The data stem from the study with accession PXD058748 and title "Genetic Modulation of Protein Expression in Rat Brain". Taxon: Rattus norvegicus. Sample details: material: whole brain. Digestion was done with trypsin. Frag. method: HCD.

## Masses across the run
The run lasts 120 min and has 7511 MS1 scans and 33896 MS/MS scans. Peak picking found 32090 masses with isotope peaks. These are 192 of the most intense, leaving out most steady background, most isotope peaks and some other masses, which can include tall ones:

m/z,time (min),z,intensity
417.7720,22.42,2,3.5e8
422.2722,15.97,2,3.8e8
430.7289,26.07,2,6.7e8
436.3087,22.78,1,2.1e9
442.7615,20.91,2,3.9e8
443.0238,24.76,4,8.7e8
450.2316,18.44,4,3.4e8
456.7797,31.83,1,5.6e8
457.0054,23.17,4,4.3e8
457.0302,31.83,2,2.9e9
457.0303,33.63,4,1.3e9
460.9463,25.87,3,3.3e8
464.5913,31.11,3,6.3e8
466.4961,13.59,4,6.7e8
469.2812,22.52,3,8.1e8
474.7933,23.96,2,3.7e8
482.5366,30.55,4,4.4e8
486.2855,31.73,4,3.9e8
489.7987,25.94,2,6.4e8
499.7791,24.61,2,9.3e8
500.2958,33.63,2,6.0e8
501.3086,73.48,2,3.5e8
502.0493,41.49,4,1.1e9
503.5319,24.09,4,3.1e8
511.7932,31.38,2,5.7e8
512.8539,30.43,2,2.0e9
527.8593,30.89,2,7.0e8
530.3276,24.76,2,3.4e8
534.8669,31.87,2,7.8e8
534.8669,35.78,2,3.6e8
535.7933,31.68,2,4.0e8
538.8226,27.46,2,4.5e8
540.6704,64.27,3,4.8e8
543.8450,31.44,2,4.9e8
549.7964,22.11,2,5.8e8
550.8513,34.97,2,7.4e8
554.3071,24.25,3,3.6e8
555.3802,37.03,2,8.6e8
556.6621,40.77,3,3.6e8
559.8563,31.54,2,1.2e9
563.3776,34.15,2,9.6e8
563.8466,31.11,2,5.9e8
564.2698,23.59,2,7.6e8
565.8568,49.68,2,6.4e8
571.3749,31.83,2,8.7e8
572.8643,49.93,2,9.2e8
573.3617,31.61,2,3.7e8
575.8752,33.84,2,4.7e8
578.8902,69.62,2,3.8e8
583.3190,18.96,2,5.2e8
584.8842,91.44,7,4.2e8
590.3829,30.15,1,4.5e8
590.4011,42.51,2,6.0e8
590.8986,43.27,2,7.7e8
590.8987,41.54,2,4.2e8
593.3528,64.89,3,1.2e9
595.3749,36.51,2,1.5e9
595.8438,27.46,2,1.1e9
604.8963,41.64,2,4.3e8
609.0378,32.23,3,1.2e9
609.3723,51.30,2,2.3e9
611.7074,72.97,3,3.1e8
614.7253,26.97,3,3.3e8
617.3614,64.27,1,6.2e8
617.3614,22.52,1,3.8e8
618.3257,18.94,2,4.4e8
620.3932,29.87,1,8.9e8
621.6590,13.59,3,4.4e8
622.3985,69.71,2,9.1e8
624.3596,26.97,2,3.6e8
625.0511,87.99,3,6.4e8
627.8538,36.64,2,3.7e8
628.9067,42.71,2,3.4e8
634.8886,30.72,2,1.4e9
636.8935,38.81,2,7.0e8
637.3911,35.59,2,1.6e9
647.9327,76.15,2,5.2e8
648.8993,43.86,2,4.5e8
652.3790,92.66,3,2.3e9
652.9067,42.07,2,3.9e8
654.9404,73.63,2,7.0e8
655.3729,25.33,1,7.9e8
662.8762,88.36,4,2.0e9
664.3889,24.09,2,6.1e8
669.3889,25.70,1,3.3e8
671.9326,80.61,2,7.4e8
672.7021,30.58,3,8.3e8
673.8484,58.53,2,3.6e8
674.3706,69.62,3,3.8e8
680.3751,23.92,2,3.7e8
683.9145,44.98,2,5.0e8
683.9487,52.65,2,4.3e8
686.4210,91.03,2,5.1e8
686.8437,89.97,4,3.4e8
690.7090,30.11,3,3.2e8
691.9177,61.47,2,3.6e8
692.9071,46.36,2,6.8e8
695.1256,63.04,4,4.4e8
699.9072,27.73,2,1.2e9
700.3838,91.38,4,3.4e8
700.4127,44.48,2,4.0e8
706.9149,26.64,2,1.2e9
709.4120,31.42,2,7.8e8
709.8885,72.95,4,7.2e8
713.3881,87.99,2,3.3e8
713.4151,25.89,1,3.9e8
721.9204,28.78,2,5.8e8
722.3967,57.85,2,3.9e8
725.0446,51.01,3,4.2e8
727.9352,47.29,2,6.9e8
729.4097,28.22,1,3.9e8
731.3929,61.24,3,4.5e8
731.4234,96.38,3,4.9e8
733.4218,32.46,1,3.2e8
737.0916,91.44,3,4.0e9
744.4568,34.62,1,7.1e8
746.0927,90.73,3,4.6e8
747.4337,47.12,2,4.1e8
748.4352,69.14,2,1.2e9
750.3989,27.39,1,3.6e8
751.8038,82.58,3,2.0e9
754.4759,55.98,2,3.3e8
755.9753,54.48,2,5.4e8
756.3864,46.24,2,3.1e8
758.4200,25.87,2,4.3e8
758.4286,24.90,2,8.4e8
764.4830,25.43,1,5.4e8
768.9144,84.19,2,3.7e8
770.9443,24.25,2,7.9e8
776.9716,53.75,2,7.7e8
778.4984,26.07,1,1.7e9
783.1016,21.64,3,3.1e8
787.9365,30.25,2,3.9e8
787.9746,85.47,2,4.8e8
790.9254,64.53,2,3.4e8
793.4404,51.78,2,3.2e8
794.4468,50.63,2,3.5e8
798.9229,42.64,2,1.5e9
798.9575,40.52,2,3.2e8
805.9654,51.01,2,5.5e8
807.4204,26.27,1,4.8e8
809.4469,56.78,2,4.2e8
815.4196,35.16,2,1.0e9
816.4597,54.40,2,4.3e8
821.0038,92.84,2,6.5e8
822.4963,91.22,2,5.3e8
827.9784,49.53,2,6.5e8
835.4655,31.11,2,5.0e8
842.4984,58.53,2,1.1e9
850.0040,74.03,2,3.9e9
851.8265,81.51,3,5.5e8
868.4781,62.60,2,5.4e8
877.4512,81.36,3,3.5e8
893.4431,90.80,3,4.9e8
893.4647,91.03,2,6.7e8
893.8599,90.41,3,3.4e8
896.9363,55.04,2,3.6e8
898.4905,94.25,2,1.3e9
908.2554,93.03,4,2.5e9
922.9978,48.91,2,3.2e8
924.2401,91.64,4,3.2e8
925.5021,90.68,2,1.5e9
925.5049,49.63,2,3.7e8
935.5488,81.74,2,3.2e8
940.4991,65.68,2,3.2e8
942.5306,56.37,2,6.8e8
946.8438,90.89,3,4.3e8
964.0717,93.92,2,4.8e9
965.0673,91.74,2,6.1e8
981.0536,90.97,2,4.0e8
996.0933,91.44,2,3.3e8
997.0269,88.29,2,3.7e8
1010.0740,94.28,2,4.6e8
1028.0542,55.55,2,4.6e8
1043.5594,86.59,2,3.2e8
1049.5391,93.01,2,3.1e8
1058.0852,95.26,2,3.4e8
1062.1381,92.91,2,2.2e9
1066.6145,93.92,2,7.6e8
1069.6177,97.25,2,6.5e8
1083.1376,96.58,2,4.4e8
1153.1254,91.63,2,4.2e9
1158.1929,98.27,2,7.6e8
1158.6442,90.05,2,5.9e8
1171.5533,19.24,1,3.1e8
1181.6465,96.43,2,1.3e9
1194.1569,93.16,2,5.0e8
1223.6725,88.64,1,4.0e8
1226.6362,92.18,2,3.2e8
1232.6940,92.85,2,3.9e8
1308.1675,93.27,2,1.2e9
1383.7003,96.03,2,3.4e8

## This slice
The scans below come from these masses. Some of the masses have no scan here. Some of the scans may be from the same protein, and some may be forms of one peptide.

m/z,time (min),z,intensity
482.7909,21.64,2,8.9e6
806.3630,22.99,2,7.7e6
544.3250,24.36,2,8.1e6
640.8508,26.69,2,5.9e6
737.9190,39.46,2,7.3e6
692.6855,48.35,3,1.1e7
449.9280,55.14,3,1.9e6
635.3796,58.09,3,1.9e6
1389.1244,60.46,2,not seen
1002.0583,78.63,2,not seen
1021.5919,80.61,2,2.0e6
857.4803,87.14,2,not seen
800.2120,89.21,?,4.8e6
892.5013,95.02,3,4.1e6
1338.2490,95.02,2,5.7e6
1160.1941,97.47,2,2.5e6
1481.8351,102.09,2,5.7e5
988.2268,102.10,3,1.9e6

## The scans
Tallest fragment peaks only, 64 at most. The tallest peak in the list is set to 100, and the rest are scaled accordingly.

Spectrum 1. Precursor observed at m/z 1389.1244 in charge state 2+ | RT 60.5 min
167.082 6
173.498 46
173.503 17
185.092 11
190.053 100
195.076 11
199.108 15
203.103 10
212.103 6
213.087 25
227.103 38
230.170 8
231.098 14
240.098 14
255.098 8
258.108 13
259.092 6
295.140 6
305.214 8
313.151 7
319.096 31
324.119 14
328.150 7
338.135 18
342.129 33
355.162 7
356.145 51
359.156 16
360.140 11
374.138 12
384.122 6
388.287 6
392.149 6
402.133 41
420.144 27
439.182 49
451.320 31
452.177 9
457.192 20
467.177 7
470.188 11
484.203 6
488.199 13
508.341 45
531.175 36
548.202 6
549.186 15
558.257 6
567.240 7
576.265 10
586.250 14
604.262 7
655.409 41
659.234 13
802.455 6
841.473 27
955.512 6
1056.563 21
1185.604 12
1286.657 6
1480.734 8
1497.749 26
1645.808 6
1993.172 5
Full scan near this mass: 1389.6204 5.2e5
Assignment: [Acetyl]-M[Oxidation]ETEQPEETFPNTETNGEFGK[TMTpro] (very high)
Source protein: Heterogeneous nuclear ribonucleoprotein K (Hnrnpk, P61980)
Assigned peaks: 190.053 is b1; 199.108 is internal-PE-28; 203.103 is internal-ET-28; 212.103 is internal-PN; 213.087 is internal-ET-18; 227.103 is internal-PE; 231.098 is internal-ET; 240.098 is internal-EQ-18; 255.098 is b2-64; 258.108 is internal-EQ; 259.092 is internal-EE; 295.140 is internal-PNT-18; 305.214 is cleaved tag; 313.151 is internal-PNT; 319.096 is b2; 342.129 is internal-ETE-18; 355.162 is internal-EQP; 356.145 is b3-64; 359.156 is internal-TEQ; 360.140 is internal-ETE; 392.149 is a3; 402.133 is b3-18; 420.144 is b3; 451.320 is y1; 457.192 is internal-PEET; 484.203 is internal-EQPE; 488.199 is internal-ETEQ; 508.341 is y2; 531.175 is b4-18; 549.186 is b4; 604.262 is internal-PEETF; 655.409 is y3; 659.234 is b5-18; 841.473 is y5; 955.512 is y6; 1056.563 is y7; 1185.604 is y8; 1286.657 is y9; 1480.734 is y11-17; 1497.749 is y11

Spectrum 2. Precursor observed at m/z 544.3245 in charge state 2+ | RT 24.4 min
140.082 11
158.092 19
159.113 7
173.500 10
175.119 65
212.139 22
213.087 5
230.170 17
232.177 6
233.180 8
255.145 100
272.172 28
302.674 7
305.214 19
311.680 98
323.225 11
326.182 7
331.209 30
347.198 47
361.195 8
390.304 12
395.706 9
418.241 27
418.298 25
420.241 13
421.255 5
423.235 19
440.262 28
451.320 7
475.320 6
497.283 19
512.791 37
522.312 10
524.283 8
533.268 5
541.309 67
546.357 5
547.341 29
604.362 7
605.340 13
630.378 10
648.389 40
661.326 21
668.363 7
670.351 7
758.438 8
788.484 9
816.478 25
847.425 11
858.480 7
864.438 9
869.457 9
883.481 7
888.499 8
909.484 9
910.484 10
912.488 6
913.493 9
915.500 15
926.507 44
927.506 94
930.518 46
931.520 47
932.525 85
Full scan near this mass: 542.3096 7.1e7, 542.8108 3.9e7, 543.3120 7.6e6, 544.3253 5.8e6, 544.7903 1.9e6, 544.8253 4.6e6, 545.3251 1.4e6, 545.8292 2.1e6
Assignment: [TMTpro]-IETPAPR (very low); else [TMTpro]-LETPAPR (very low)
I/L variants: identical fragment masses.
Source protein: Rhotekin (Rtkn, Q6V7V2), if the peptide is right
Assigned peaks for the leading candidate: 158.092 is y1-17; 175.119 is y1; 255.145 is y2-17; 272.172 is y2; 305.214 is cleaved tag; 326.182 is y3-17; 390.304 is a1; 418.298 is b1; 423.235 is y4-17; 440.262 is y4; 524.283 is y5-17; 541.309 is y5; 547.341 is b2; 630.378 is b3-18; 648.389 is b3; 670.351 is y6; 788.484 is a5; 816.478 is b5

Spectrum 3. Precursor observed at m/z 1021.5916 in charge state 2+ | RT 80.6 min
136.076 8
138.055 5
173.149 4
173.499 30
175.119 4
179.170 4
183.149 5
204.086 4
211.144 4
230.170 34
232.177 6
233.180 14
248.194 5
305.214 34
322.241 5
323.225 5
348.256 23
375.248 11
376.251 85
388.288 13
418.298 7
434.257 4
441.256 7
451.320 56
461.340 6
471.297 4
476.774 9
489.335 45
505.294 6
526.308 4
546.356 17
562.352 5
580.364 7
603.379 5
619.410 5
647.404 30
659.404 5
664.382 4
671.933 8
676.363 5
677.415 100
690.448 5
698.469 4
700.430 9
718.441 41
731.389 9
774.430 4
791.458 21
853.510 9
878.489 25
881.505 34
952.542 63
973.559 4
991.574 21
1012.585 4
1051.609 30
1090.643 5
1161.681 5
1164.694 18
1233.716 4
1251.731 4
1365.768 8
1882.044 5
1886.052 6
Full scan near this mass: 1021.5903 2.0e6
Assignment: [TMTpro]-AIGTAYAVLSNPEK[TMTpro] (very high)
Source protein: DnaJ (Hsp40) homolog, subfamily B, member 12 (Dnajb12, Q5FVC4)
Assigned peaks: 136.076 is immonium Y; 305.214 is cleaved tag; 348.256 is a1; 376.251 is b1; 451.320 is y1; 461.340 is a2; 489.335 is b2; 546.356 is b3; 562.352 is y2-18; 580.364 is y2; 619.410 is a4; 647.404 is b4; 659.404 is y3-18; 677.415 is y3; 690.448 is a5; 700.430 is b5-18; 718.441 is b5; 774.430 is y4-17; 791.458 is y4; 853.510 is a6; 878.489 is y5; 881.505 is b6; 952.542 is b7; 973.559 is y6-18; 991.574 is y6; 1012.585 is precursor-18^2; 1051.609 is b8; 1090.643 is y7; 1161.681 is y8; 1164.694 is b9; 1233.716 is b10-18; 1251.731 is b10; 1365.768 is b11

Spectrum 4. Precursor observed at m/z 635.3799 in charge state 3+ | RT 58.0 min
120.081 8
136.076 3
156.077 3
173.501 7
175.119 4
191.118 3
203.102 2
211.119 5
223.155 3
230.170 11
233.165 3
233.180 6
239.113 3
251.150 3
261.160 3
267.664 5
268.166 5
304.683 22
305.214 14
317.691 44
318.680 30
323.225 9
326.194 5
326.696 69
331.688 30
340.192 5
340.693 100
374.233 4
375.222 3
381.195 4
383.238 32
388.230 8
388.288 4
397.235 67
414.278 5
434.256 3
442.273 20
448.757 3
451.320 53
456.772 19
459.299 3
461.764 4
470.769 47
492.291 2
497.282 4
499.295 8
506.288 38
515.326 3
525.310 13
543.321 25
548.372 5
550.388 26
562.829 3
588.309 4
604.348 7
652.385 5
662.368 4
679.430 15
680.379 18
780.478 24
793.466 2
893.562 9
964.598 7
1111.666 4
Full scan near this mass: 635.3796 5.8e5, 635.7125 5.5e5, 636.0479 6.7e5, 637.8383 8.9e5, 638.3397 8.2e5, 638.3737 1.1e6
Assignment: [TMTpro]-HTHLFALTEVK[TMTpro] (very high)
Source protein: T-kininogen 2 (P08932)
Assigned peaks: 120.081 is immonium F; 211.119 is internal-TH-28; 223.155 is internal-HL-28; 233.165 is internal-LF-28; 239.113 is internal-TH; 251.150 is internal-HL; 261.160 is internal-LF; 305.214 is cleaved tag; 331.688 is b3-18^2; 340.693 is b3^2; 388.230 is b4-18^2; 397.235 is b4^2; 414.278 is a1; 442.273 is b1; 451.320 is y1; 461.764 is b5-18^2; 470.769 is b5^2; 497.282 is b6-18^2; 506.288 is b6^2; 515.326 is a2; 525.310 is b2-18; 543.321 is b2; 550.388 is y2; 562.829 is b7^2; 604.348 is b8-18^2; 652.385 is a3; 662.368 is b3-18; 679.430 is y3; 680.379 is b3; 780.478 is y4; 793.466 is b4; 893.562 is y5; 964.598 is y6; 1111.666 is y7

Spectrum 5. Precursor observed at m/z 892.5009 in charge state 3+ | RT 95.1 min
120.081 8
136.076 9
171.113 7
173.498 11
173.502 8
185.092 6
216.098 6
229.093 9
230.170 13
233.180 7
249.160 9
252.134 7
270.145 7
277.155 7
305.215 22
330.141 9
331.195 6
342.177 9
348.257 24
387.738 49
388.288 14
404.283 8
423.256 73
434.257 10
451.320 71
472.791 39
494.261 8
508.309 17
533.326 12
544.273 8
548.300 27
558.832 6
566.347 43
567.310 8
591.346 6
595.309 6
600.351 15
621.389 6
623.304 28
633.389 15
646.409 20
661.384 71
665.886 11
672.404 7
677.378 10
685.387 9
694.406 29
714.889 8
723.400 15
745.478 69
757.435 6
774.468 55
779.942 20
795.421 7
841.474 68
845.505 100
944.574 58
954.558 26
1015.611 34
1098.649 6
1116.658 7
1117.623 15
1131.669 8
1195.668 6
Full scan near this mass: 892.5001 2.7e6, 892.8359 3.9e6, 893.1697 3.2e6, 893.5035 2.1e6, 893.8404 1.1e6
Assignment: [TMTpro]-ENIIAVATTNNLYIFQDK[TMTpro] (very high)
Source protein: Serine/threonine-protein phosphatase 2A 55 kDa regulatory subunit B alpha isoform (Ppp2r2a, P36876)
Assigned peaks: 120.081 is immonium F; 136.076 is immonium Y; 171.113 is internal-AV; 216.098 is internal-TN; 229.093 is internal-NN; 249.160 is internal-LY-28; 277.155 is internal-LY; 305.215 is cleaved tag; 330.141 is internal-TNN; 342.177 is internal-NNL; 434.257 is b1; 451.320 is y1; 548.300 is b2; 566.347 is y2; 633.389 is a3; 661.384 is b3; 677.378 is y3-17; 694.406 is y3; 757.435 is b4-17; 774.468 is b4; 841.474 is y4; 845.505 is b5; 944.574 is b6; 954.558 is y5; 1015.611 is b7; 1098.649 is b8-18; 1116.658 is b8; 1117.623 is y6

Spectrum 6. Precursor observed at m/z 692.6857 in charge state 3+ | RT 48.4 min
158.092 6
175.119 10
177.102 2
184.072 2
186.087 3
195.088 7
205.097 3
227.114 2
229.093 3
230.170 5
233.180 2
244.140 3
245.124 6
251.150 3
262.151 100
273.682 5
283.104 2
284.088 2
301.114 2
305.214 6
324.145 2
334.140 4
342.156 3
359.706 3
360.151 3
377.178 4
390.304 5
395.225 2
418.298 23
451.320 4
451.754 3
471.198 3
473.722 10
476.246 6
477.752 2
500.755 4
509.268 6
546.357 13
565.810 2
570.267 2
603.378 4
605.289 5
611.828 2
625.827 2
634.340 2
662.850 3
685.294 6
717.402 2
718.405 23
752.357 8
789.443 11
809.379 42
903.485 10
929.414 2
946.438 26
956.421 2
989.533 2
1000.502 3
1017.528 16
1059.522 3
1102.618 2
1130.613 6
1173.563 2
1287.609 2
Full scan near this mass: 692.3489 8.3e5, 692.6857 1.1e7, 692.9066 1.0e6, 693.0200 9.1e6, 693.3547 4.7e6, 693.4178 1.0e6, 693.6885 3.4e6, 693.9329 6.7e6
Assignment: [TMTpro]-LQGDANNLHGFEVDSR (very high)
Source protein: DNA-directed RNA polymerases I, II, and III subunit RPABC3 (Polr2h, A6JS83)
Assigned peaks: 158.092 is y1-17; 175.119 is y1; 177.102 is internal-GF-28; 186.087 is internal-QG; 195.088 is internal-HG; 205.097 is internal-GF; 229.093 is internal-NN; 244.140 is y2-18; 245.124 is y2-17; 251.150 is internal-LH; 262.151 is y2; 301.114 is internal-QGD; 305.214 is cleaved tag; 334.140 is internal-GFE; 342.156 is internal-HGF; 360.151 is y3-17; 377.178 is y3; 390.304 is a1; 418.298 is b1; 471.198 is internal-HGFE; 473.722 is y8^2; 476.246 is y4; 546.357 is b2; 603.378 is b3; 605.289 is y5; 625.827 is b9-17^2; 634.340 is b9^2; 662.850 is b10^2; 718.405 is b4; 752.357 is y6; 789.443 is b5; 809.379 is y7; 903.485 is b6; 929.414 is y8-17; 946.438 is y8; 989.533 is a7; 1000.502 is b7-17; 1017.528 is b7; 1059.522 is y9; 1102.618 is a8; 1130.613 is b8; 1173.563 is y10; 1287.609 is y11

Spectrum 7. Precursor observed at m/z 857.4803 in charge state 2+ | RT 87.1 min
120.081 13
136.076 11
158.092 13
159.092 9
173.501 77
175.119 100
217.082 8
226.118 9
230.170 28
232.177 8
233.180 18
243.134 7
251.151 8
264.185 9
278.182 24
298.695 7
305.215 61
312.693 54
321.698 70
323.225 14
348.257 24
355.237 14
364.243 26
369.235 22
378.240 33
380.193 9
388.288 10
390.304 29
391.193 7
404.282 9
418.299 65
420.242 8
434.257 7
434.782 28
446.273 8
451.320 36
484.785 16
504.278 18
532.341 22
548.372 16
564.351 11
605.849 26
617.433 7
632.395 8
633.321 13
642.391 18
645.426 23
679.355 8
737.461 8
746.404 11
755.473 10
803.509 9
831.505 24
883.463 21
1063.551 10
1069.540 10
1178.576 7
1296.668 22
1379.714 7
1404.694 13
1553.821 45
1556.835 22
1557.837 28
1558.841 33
Assignment: [TMTpro]-INLWHLEITDR (very high)
Source protein: Serine/threonine-protein phosphatase 2A 55 kDa regulatory subunit B alpha isoform (Ppp2r2a, P36876) (or a close relative)
Assigned peaks: 158.092 is y1-17; 159.092 is immonium W; 175.119 is y1; 305.215 is cleaved tag; 380.193 is internal-HLE; 390.304 is a1; 391.193 is y3; 418.299 is b1; 484.785 is b5^2; 504.278 is y4; 532.341 is b2; 605.849 is b7^2; 617.433 is a3; 633.321 is y5; 645.426 is b3; 746.404 is y6; 803.509 is a4; 831.505 is b4; 883.463 is y7; 1069.540 is y8; 1296.668 is y10

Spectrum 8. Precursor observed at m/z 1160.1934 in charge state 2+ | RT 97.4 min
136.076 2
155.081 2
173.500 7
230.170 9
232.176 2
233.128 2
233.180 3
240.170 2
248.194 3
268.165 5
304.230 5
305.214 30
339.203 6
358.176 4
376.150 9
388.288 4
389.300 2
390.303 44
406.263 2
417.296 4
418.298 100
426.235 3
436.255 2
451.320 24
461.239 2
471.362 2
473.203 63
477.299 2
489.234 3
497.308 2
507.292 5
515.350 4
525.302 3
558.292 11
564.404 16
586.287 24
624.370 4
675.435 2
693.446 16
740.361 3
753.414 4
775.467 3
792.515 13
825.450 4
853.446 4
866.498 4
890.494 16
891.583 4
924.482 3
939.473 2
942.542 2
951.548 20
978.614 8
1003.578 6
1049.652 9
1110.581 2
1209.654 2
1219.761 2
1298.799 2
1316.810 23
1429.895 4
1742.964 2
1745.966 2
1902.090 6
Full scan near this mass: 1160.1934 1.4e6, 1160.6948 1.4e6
Assignment: [TMTpro]-LPPYDIPGIASVVELK[TMTpro] (very high)
Source protein: Nucleoporin 160 (Nup160, D3ZBL6)
Assigned peaks: 136.076 is immonium Y; 155.081 is internal-PG; 268.165 is internal-IPG; 305.214 is cleaved tag; 339.203 is internal-PGIA; 358.176 is internal-PPY; 376.150 is internal-PYD; 390.303 is a1; 418.298 is b1; 426.235 is internal-PGIAS; 451.320 is y1; 473.203 is internal-PPYD; 489.234 is internal-PYDI; 515.350 is b2; 525.302 is internal-PGIASV; 564.404 is y2; 586.287 is internal-PPYDI; 675.435 is y3-18; 693.446 is y3; 775.467 is b4; 792.515 is y4; 890.494 is b5; 891.583 is y5; 942.542 is y15-18^2; 951.548 is y15^2; 978.614 is y6; 1003.578 is b6; 1049.652 is y7; 1219.761 is y9; 1298.799 is y10-18; 1316.810 is y10; 1429.895 is y11; 1902.090 is y15

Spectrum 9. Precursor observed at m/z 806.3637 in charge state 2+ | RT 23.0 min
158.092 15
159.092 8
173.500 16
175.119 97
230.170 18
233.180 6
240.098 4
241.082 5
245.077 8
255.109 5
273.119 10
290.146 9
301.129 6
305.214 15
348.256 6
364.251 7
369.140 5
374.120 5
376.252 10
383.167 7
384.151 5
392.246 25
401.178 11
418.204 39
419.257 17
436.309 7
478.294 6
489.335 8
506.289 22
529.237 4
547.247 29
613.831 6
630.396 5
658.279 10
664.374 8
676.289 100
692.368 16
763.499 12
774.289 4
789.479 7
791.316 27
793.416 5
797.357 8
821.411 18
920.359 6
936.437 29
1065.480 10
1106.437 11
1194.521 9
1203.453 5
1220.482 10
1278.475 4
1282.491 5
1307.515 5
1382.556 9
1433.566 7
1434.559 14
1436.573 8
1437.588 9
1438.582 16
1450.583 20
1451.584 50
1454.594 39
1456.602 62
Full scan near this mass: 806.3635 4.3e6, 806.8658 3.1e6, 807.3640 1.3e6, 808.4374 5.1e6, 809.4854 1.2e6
Assignment: [TMTpro]-SNWEDEEQDR (very high)
Source protein: DnaJ homolog subfamily B member 6 (Dnajb6, Q6AYU3)
Assigned peaks: 158.092 is y1-17; 159.092 is immonium W; 175.119 is y1; 245.077 is internal-ED; 273.119 is y2-17; 290.146 is y2; 301.129 is internal-NW; 305.214 is cleaved tag; 364.251 is a1; 374.120 is internal-EDE; 392.246 is b1; 401.178 is y3-17; 418.204 is y3; 478.294 is a2; 506.289 is b2; 529.237 is y4-18; 547.247 is y4; 658.279 is y5-18; 664.374 is a3; 676.289 is y5; 692.368 is b3; 774.289 is y6-17; 791.316 is y6; 793.416 is a4; 797.357 is precursor-18^2; 821.411 is b4; 920.359 is y7; 936.437 is b5; 1065.480 is b6; 1106.437 is y8; 1194.521 is b7; 1203.453 is y9-17; 1220.482 is y9

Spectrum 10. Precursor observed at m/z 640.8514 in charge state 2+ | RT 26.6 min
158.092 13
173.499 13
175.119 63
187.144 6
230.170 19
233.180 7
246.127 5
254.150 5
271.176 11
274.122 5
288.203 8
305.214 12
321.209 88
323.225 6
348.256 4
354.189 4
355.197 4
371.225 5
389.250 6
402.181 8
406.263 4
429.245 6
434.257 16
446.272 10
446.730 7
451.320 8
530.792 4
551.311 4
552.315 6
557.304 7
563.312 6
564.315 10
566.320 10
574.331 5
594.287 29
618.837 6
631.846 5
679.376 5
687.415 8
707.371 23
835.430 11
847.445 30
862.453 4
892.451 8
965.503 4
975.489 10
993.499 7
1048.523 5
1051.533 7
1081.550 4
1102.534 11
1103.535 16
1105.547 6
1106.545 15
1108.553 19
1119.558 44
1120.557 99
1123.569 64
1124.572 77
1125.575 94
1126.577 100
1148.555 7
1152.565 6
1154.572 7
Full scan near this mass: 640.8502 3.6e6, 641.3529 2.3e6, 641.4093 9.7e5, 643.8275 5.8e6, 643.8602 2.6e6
Assignment: [TMTpro]-EC[Carbamidomethyl]LQGTIR (very high)
Source protein: RanBP-type and C3HC4-type zinc finger-containing protein 1 (Rbck1, Q62921)
Assigned peaks: 158.092 is y1-17; 175.119 is y1; 271.176 is y2-17; 288.203 is y2; 305.214 is cleaved tag; 389.250 is y3; 402.181 is internal-C[Carbamidomethyl]LQ; 406.263 is a1; 429.245 is y4-17; 434.257 is b1; 446.272 is y4; 557.304 is y5-17; 574.331 is y5; 594.287 is b2; 631.846 is precursor-18^2; 679.376 is a3; 687.415 is y6; 707.371 is b3; 835.430 is b4; 847.445 is y7; 892.451 is b5; 965.503 is a6; 975.489 is b6-18; 993.499 is b6

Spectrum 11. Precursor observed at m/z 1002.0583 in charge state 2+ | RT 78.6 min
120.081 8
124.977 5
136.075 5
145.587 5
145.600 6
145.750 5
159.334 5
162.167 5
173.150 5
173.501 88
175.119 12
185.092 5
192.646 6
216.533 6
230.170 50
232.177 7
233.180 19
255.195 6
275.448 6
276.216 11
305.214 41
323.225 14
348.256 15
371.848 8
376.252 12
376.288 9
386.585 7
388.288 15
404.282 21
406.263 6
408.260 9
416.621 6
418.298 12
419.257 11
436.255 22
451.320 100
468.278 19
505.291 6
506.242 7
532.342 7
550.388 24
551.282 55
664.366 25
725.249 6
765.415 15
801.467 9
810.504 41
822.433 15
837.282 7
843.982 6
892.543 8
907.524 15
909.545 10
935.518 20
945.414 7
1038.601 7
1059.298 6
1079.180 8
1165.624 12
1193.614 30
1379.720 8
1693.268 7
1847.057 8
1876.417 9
Assignment: [TMTpro]-MDITGLSGNPYVK[TMTpro] (very high)
Source protein: Synaptotagmin-11 (Syt11, O08835)
Assigned peaks: 136.075 is immonium Y; 305.214 is cleaved tag; 408.260 is a1; 436.255 is b1; 451.320 is y1; 550.388 is y2; 551.282 is b2; 664.366 is b3; 765.415 is b4; 810.504 is y4; 822.433 is b5; 907.524 is y5-17; 935.518 is b6; 1165.624 is a9; 1193.614 is b9

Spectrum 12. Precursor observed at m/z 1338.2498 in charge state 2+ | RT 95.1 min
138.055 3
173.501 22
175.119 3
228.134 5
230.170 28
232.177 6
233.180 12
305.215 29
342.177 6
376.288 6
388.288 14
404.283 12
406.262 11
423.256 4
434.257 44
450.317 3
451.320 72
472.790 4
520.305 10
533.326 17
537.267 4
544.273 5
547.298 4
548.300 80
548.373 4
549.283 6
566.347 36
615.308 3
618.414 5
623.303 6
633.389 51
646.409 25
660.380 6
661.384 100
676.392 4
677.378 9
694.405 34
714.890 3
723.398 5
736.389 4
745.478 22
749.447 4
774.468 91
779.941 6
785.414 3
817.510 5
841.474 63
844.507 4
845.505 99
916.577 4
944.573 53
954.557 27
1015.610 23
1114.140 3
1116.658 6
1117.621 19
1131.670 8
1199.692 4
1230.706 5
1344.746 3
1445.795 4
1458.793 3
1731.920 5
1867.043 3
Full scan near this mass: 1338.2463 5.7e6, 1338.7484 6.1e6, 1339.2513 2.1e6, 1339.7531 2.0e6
The same neutral mass as scan 5, at another charge and at about the same time. The peaks in common include scan 5's b7, b8, y1, y2, y3, y4, y5 and y6.
Assignment: [TMTpro]-ENIIAVATTNNLYIFQDK[TMTpro] (very high)
Source protein: Serine/threonine-protein phosphatase 2A 55 kDa regulatory subunit B alpha isoform (Ppp2r2a, P36876)
Assigned peaks: 228.134 is internal-NI; 305.215 is cleaved tag; 342.177 is internal-NNL; 406.262 is a1; 434.257 is b1; 451.320 is y1; 520.305 is a2; 548.300 is b2; 566.347 is y2; 633.389 is a3; 661.384 is b3; 676.392 is y3-18; 677.378 is y3-17; 694.405 is y3; 774.468 is b4; 817.510 is a5; 841.474 is y4; 845.505 is b5; 916.577 is a6; 944.573 is b6; 954.557 is y5; 1015.610 is b7; 1116.658 is b8; 1117.621 is y6; 1199.692 is b9-18; 1230.706 is y7; 1344.746 is y8; 1445.795 is b11; 1458.793 is y9; 1731.920 is y12

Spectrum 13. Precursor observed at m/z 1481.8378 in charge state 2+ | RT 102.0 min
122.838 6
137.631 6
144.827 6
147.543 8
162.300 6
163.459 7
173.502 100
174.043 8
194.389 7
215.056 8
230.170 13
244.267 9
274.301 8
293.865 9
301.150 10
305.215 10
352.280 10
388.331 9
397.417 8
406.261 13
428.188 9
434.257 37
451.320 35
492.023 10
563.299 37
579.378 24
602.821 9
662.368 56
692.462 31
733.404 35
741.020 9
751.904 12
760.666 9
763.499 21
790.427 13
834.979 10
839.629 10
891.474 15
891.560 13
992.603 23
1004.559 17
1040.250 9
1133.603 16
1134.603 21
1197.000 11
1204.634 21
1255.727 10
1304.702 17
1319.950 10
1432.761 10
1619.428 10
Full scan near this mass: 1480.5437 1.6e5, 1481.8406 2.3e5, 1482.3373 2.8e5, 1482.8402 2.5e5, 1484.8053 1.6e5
Assignment: [TMTpro]-EEVAGTLEAVQAIQNITQALQK[TMTpro] (very high)
Source protein: F-BAR domain only protein 2 (Fcho2, D3ZYR1)
Assigned peaks: 301.150 is internal-TQA; 305.215 is cleaved tag; 406.261 is a1; 434.257 is b1; 451.320 is y1; 563.299 is b2; 579.378 is y2; 662.368 is b3; 692.462 is y3; 733.404 is b4; 763.499 is y4; 790.427 is b5; 891.474 is b6; 891.560 is y5; 992.603 is y6; 1004.559 is b7; 1133.603 is b8; 1134.603 is b8 M+1; 1204.634 is b9

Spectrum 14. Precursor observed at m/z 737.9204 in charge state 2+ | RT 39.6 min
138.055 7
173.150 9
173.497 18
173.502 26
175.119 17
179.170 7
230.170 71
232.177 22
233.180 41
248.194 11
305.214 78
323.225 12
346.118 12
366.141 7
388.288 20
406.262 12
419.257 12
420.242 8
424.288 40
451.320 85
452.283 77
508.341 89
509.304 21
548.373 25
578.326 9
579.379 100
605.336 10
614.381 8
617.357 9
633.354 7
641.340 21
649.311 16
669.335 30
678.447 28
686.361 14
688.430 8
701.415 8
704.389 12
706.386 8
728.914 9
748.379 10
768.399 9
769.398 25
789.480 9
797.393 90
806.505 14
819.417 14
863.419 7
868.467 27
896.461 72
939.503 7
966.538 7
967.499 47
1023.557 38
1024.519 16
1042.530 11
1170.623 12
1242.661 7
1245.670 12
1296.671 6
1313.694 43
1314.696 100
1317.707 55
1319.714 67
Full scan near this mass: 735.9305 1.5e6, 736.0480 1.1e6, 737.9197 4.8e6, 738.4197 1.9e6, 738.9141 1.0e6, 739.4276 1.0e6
Assignment: [TMTpro]-FGC[Carbamidomethyl]QVAGK[TMTpro] (very high)
Source protein: Ketohexokinase (Khk, Q02974)
Assigned peaks: 305.214 is cleaved tag; 346.118 is internal-GC[Carbamidomethyl]Q; 424.288 is a1; 451.320 is y1; 452.283 is b1; 508.341 is y2; 509.304 is b2; 579.379 is y3; 641.340 is a3; 669.335 is b3; 678.447 is y4; 728.914 is precursor-18^2; 769.398 is a4; 789.480 is y5-17; 797.393 is b4; 806.505 is y5; 868.467 is a5; 896.461 is b5; 939.503 is a6; 966.538 is y6; 967.499 is b6; 1023.557 is y7; 1024.519 is b7

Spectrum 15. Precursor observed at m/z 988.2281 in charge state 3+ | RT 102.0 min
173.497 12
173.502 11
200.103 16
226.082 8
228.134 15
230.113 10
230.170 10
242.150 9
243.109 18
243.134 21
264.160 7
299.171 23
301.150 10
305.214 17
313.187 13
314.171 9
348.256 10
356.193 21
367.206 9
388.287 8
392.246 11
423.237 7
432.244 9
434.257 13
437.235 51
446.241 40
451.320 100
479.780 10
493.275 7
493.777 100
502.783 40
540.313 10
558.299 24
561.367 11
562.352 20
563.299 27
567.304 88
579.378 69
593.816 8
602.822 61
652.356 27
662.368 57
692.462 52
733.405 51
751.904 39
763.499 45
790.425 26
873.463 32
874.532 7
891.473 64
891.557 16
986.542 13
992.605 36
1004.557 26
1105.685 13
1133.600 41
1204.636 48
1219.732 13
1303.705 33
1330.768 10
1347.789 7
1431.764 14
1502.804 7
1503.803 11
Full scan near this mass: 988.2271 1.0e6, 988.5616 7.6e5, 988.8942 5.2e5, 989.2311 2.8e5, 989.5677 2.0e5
Same neutral mass as scan 13, in a different charge state and at about the same time. Shared peaks include that scan's b8, b9, y1, y2, y3, y4, y5 and y6.
Assignment: [TMTpro]-EEVAGTLEAVQAIQNITQALQK[TMTpro] (very high)
Source protein: F-BAR domain only protein 2 (Fcho2, D3ZYR1)
Assigned peaks: 200.103 is internal-QA; 228.134 is internal-VQ; 230.113 is internal-TQ; 242.150 is internal-IQ; 243.109 is internal-QN; 243.134 is internal-LE; 299.171 is internal-AVQ; 301.150 is internal-TQA; 305.214 is cleaved tag; 313.187 is internal-QAI; 314.171 is internal-LEA; 356.193 is internal-IQN; 434.257 is b1; 451.320 is y1; 561.367 is y2-18; 562.352 is y2-17; 563.299 is b2; 579.378 is y2; 662.368 is b3; 692.462 is y3; 733.405 is b4; 763.499 is y4; 790.425 is b5; 873.463 is b6-18; 874.532 is y5-17; 891.473 is b6; 891.557 is y5; 986.542 is b7-18; 992.605 is y6; 1004.557 is b7; 1105.685 is y7; 1133.600 is b8; 1204.636 is b9; 1219.732 is y8; 1303.705 is b10; 1330.768 is y9-17; 1347.789 is y9; 1431.764 is b11; 1502.804 is b12; 1503.803 is b12 M+1

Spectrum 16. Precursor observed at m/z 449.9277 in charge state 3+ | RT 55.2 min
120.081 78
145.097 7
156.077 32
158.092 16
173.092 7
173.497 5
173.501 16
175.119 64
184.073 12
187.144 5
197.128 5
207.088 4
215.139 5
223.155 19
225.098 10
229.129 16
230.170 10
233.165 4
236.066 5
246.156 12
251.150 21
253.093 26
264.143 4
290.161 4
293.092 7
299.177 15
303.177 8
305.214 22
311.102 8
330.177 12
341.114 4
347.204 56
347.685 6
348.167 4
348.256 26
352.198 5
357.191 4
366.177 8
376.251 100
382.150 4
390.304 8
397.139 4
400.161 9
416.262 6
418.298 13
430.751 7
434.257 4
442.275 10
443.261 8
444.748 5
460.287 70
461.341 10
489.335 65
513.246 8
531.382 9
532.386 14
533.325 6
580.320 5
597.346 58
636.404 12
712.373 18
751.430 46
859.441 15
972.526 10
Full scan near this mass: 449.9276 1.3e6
Assignment: [TMTpro]-ALFDHLTAR (very high)
Source protein: Lysophospholipase D GDPD1 (Gdpd1, Q0VGK4)
Assigned peaks: 120.081 is immonium F; 145.097 is internal-TA-28; 158.092 is y1-17; 173.092 is internal-TA; 175.119 is y1; 187.144 is internal-LT-28; 197.128 is internal-LT-18; 215.139 is internal-LT; 223.155 is internal-HL-28; 225.098 is internal-DH-28; 229.129 is y2-17; 246.156 is y2; 251.150 is internal-HL; 253.093 is internal-DH; 299.177 is y5^2; 305.214 is cleaved tag; 330.177 is y3-17; 347.204 is y3; 347.685 is y6-18^2; 348.256 is a1; 352.198 is internal-HLT; 366.177 is internal-DHL; 376.251 is b1; 400.161 is internal-FDH; 442.275 is y4-18; 443.261 is y4-17; 444.748 is b5^2; 460.287 is y4; 461.341 is a2; 489.335 is b2; 513.246 is internal-LFDH; 580.320 is y5-17; 597.346 is y5; 636.404 is b3; 712.373 is y6; 751.430 is b4; 859.441 is y7; 972.526 is y8

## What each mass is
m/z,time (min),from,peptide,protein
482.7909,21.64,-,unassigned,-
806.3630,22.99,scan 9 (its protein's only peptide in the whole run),[TMTpro]-SNWEDEEQDR,Dnajb6 (rests on one peptide)
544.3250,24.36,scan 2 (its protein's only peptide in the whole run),[TMTpro]-IETPAPR (only a guess),"Rtkn, if the peptide is right (rests on one peptide)"
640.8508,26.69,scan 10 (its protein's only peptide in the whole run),[TMTpro]-EC[Carbamidomethyl]LQGTIR,Rbck1 (rests on one peptide)
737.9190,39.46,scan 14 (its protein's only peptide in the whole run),[TMTpro]-FGC[Carbamidomethyl]QVAGK[TMTpro],Khk (rests on one peptide)
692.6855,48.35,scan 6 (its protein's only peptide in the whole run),[TMTpro]-LQGDANNLHGFEVDSR,Polr2h (rests on one peptide)
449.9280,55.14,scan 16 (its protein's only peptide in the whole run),[TMTpro]-ALFDHLTAR,Gdpd1 (rests on one peptide)
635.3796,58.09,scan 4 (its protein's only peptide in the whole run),[TMTpro]-HTHLFALTEVK[TMTpro],T-kininogen 2 (P08932) (rests on one peptide)
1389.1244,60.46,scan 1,[Acetyl]-M[Oxidation]ETEQPEETFPNTETNGEFGK[TMTpro],Hnrnpk
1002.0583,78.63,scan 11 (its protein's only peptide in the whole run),[TMTpro]-MDITGLSGNPYVK[TMTpro],Syt11 (rests on one peptide)
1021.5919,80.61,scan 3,[TMTpro]-AIGTAYAVLSNPEK[TMTpro],Dnajb12
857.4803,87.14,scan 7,[TMTpro]-INLWHLEITDR,Ppp2r2a (or a close relative)
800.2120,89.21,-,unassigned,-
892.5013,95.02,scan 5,[TMTpro]-ENIIAVATTNNLYIFQDK[TMTpro],Ppp2r2a
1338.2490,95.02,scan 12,[TMTpro]-ENIIAVATTNNLYIFQDK[TMTpro],Ppp2r2a
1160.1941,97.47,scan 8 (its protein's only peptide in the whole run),[TMTpro]-LPPYDIPGIASVVELK[TMTpro],Nup160 (rests on one peptide)
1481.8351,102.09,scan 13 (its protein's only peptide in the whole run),[TMTpro]-EEVAGTLEAVQAIQNITQALQK[TMTpro],Fcho2 (rests on one peptide)
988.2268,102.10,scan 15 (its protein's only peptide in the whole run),[TMTpro]-EEVAGTLEAVQAIQNITQALQK[TMTpro],Fcho2 (rests on one peptide)

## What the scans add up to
- Scans 5, 7 and 12: 2 peptides of Serine/threonine-protein phosphatase 2A 55 kDa regulatory subunit B alpha isoform (Ppp2r2a, P36876). These scans cover residues 200-210 and 428-445 of its 447 residues. 1 of the peptides could also come from a close relative.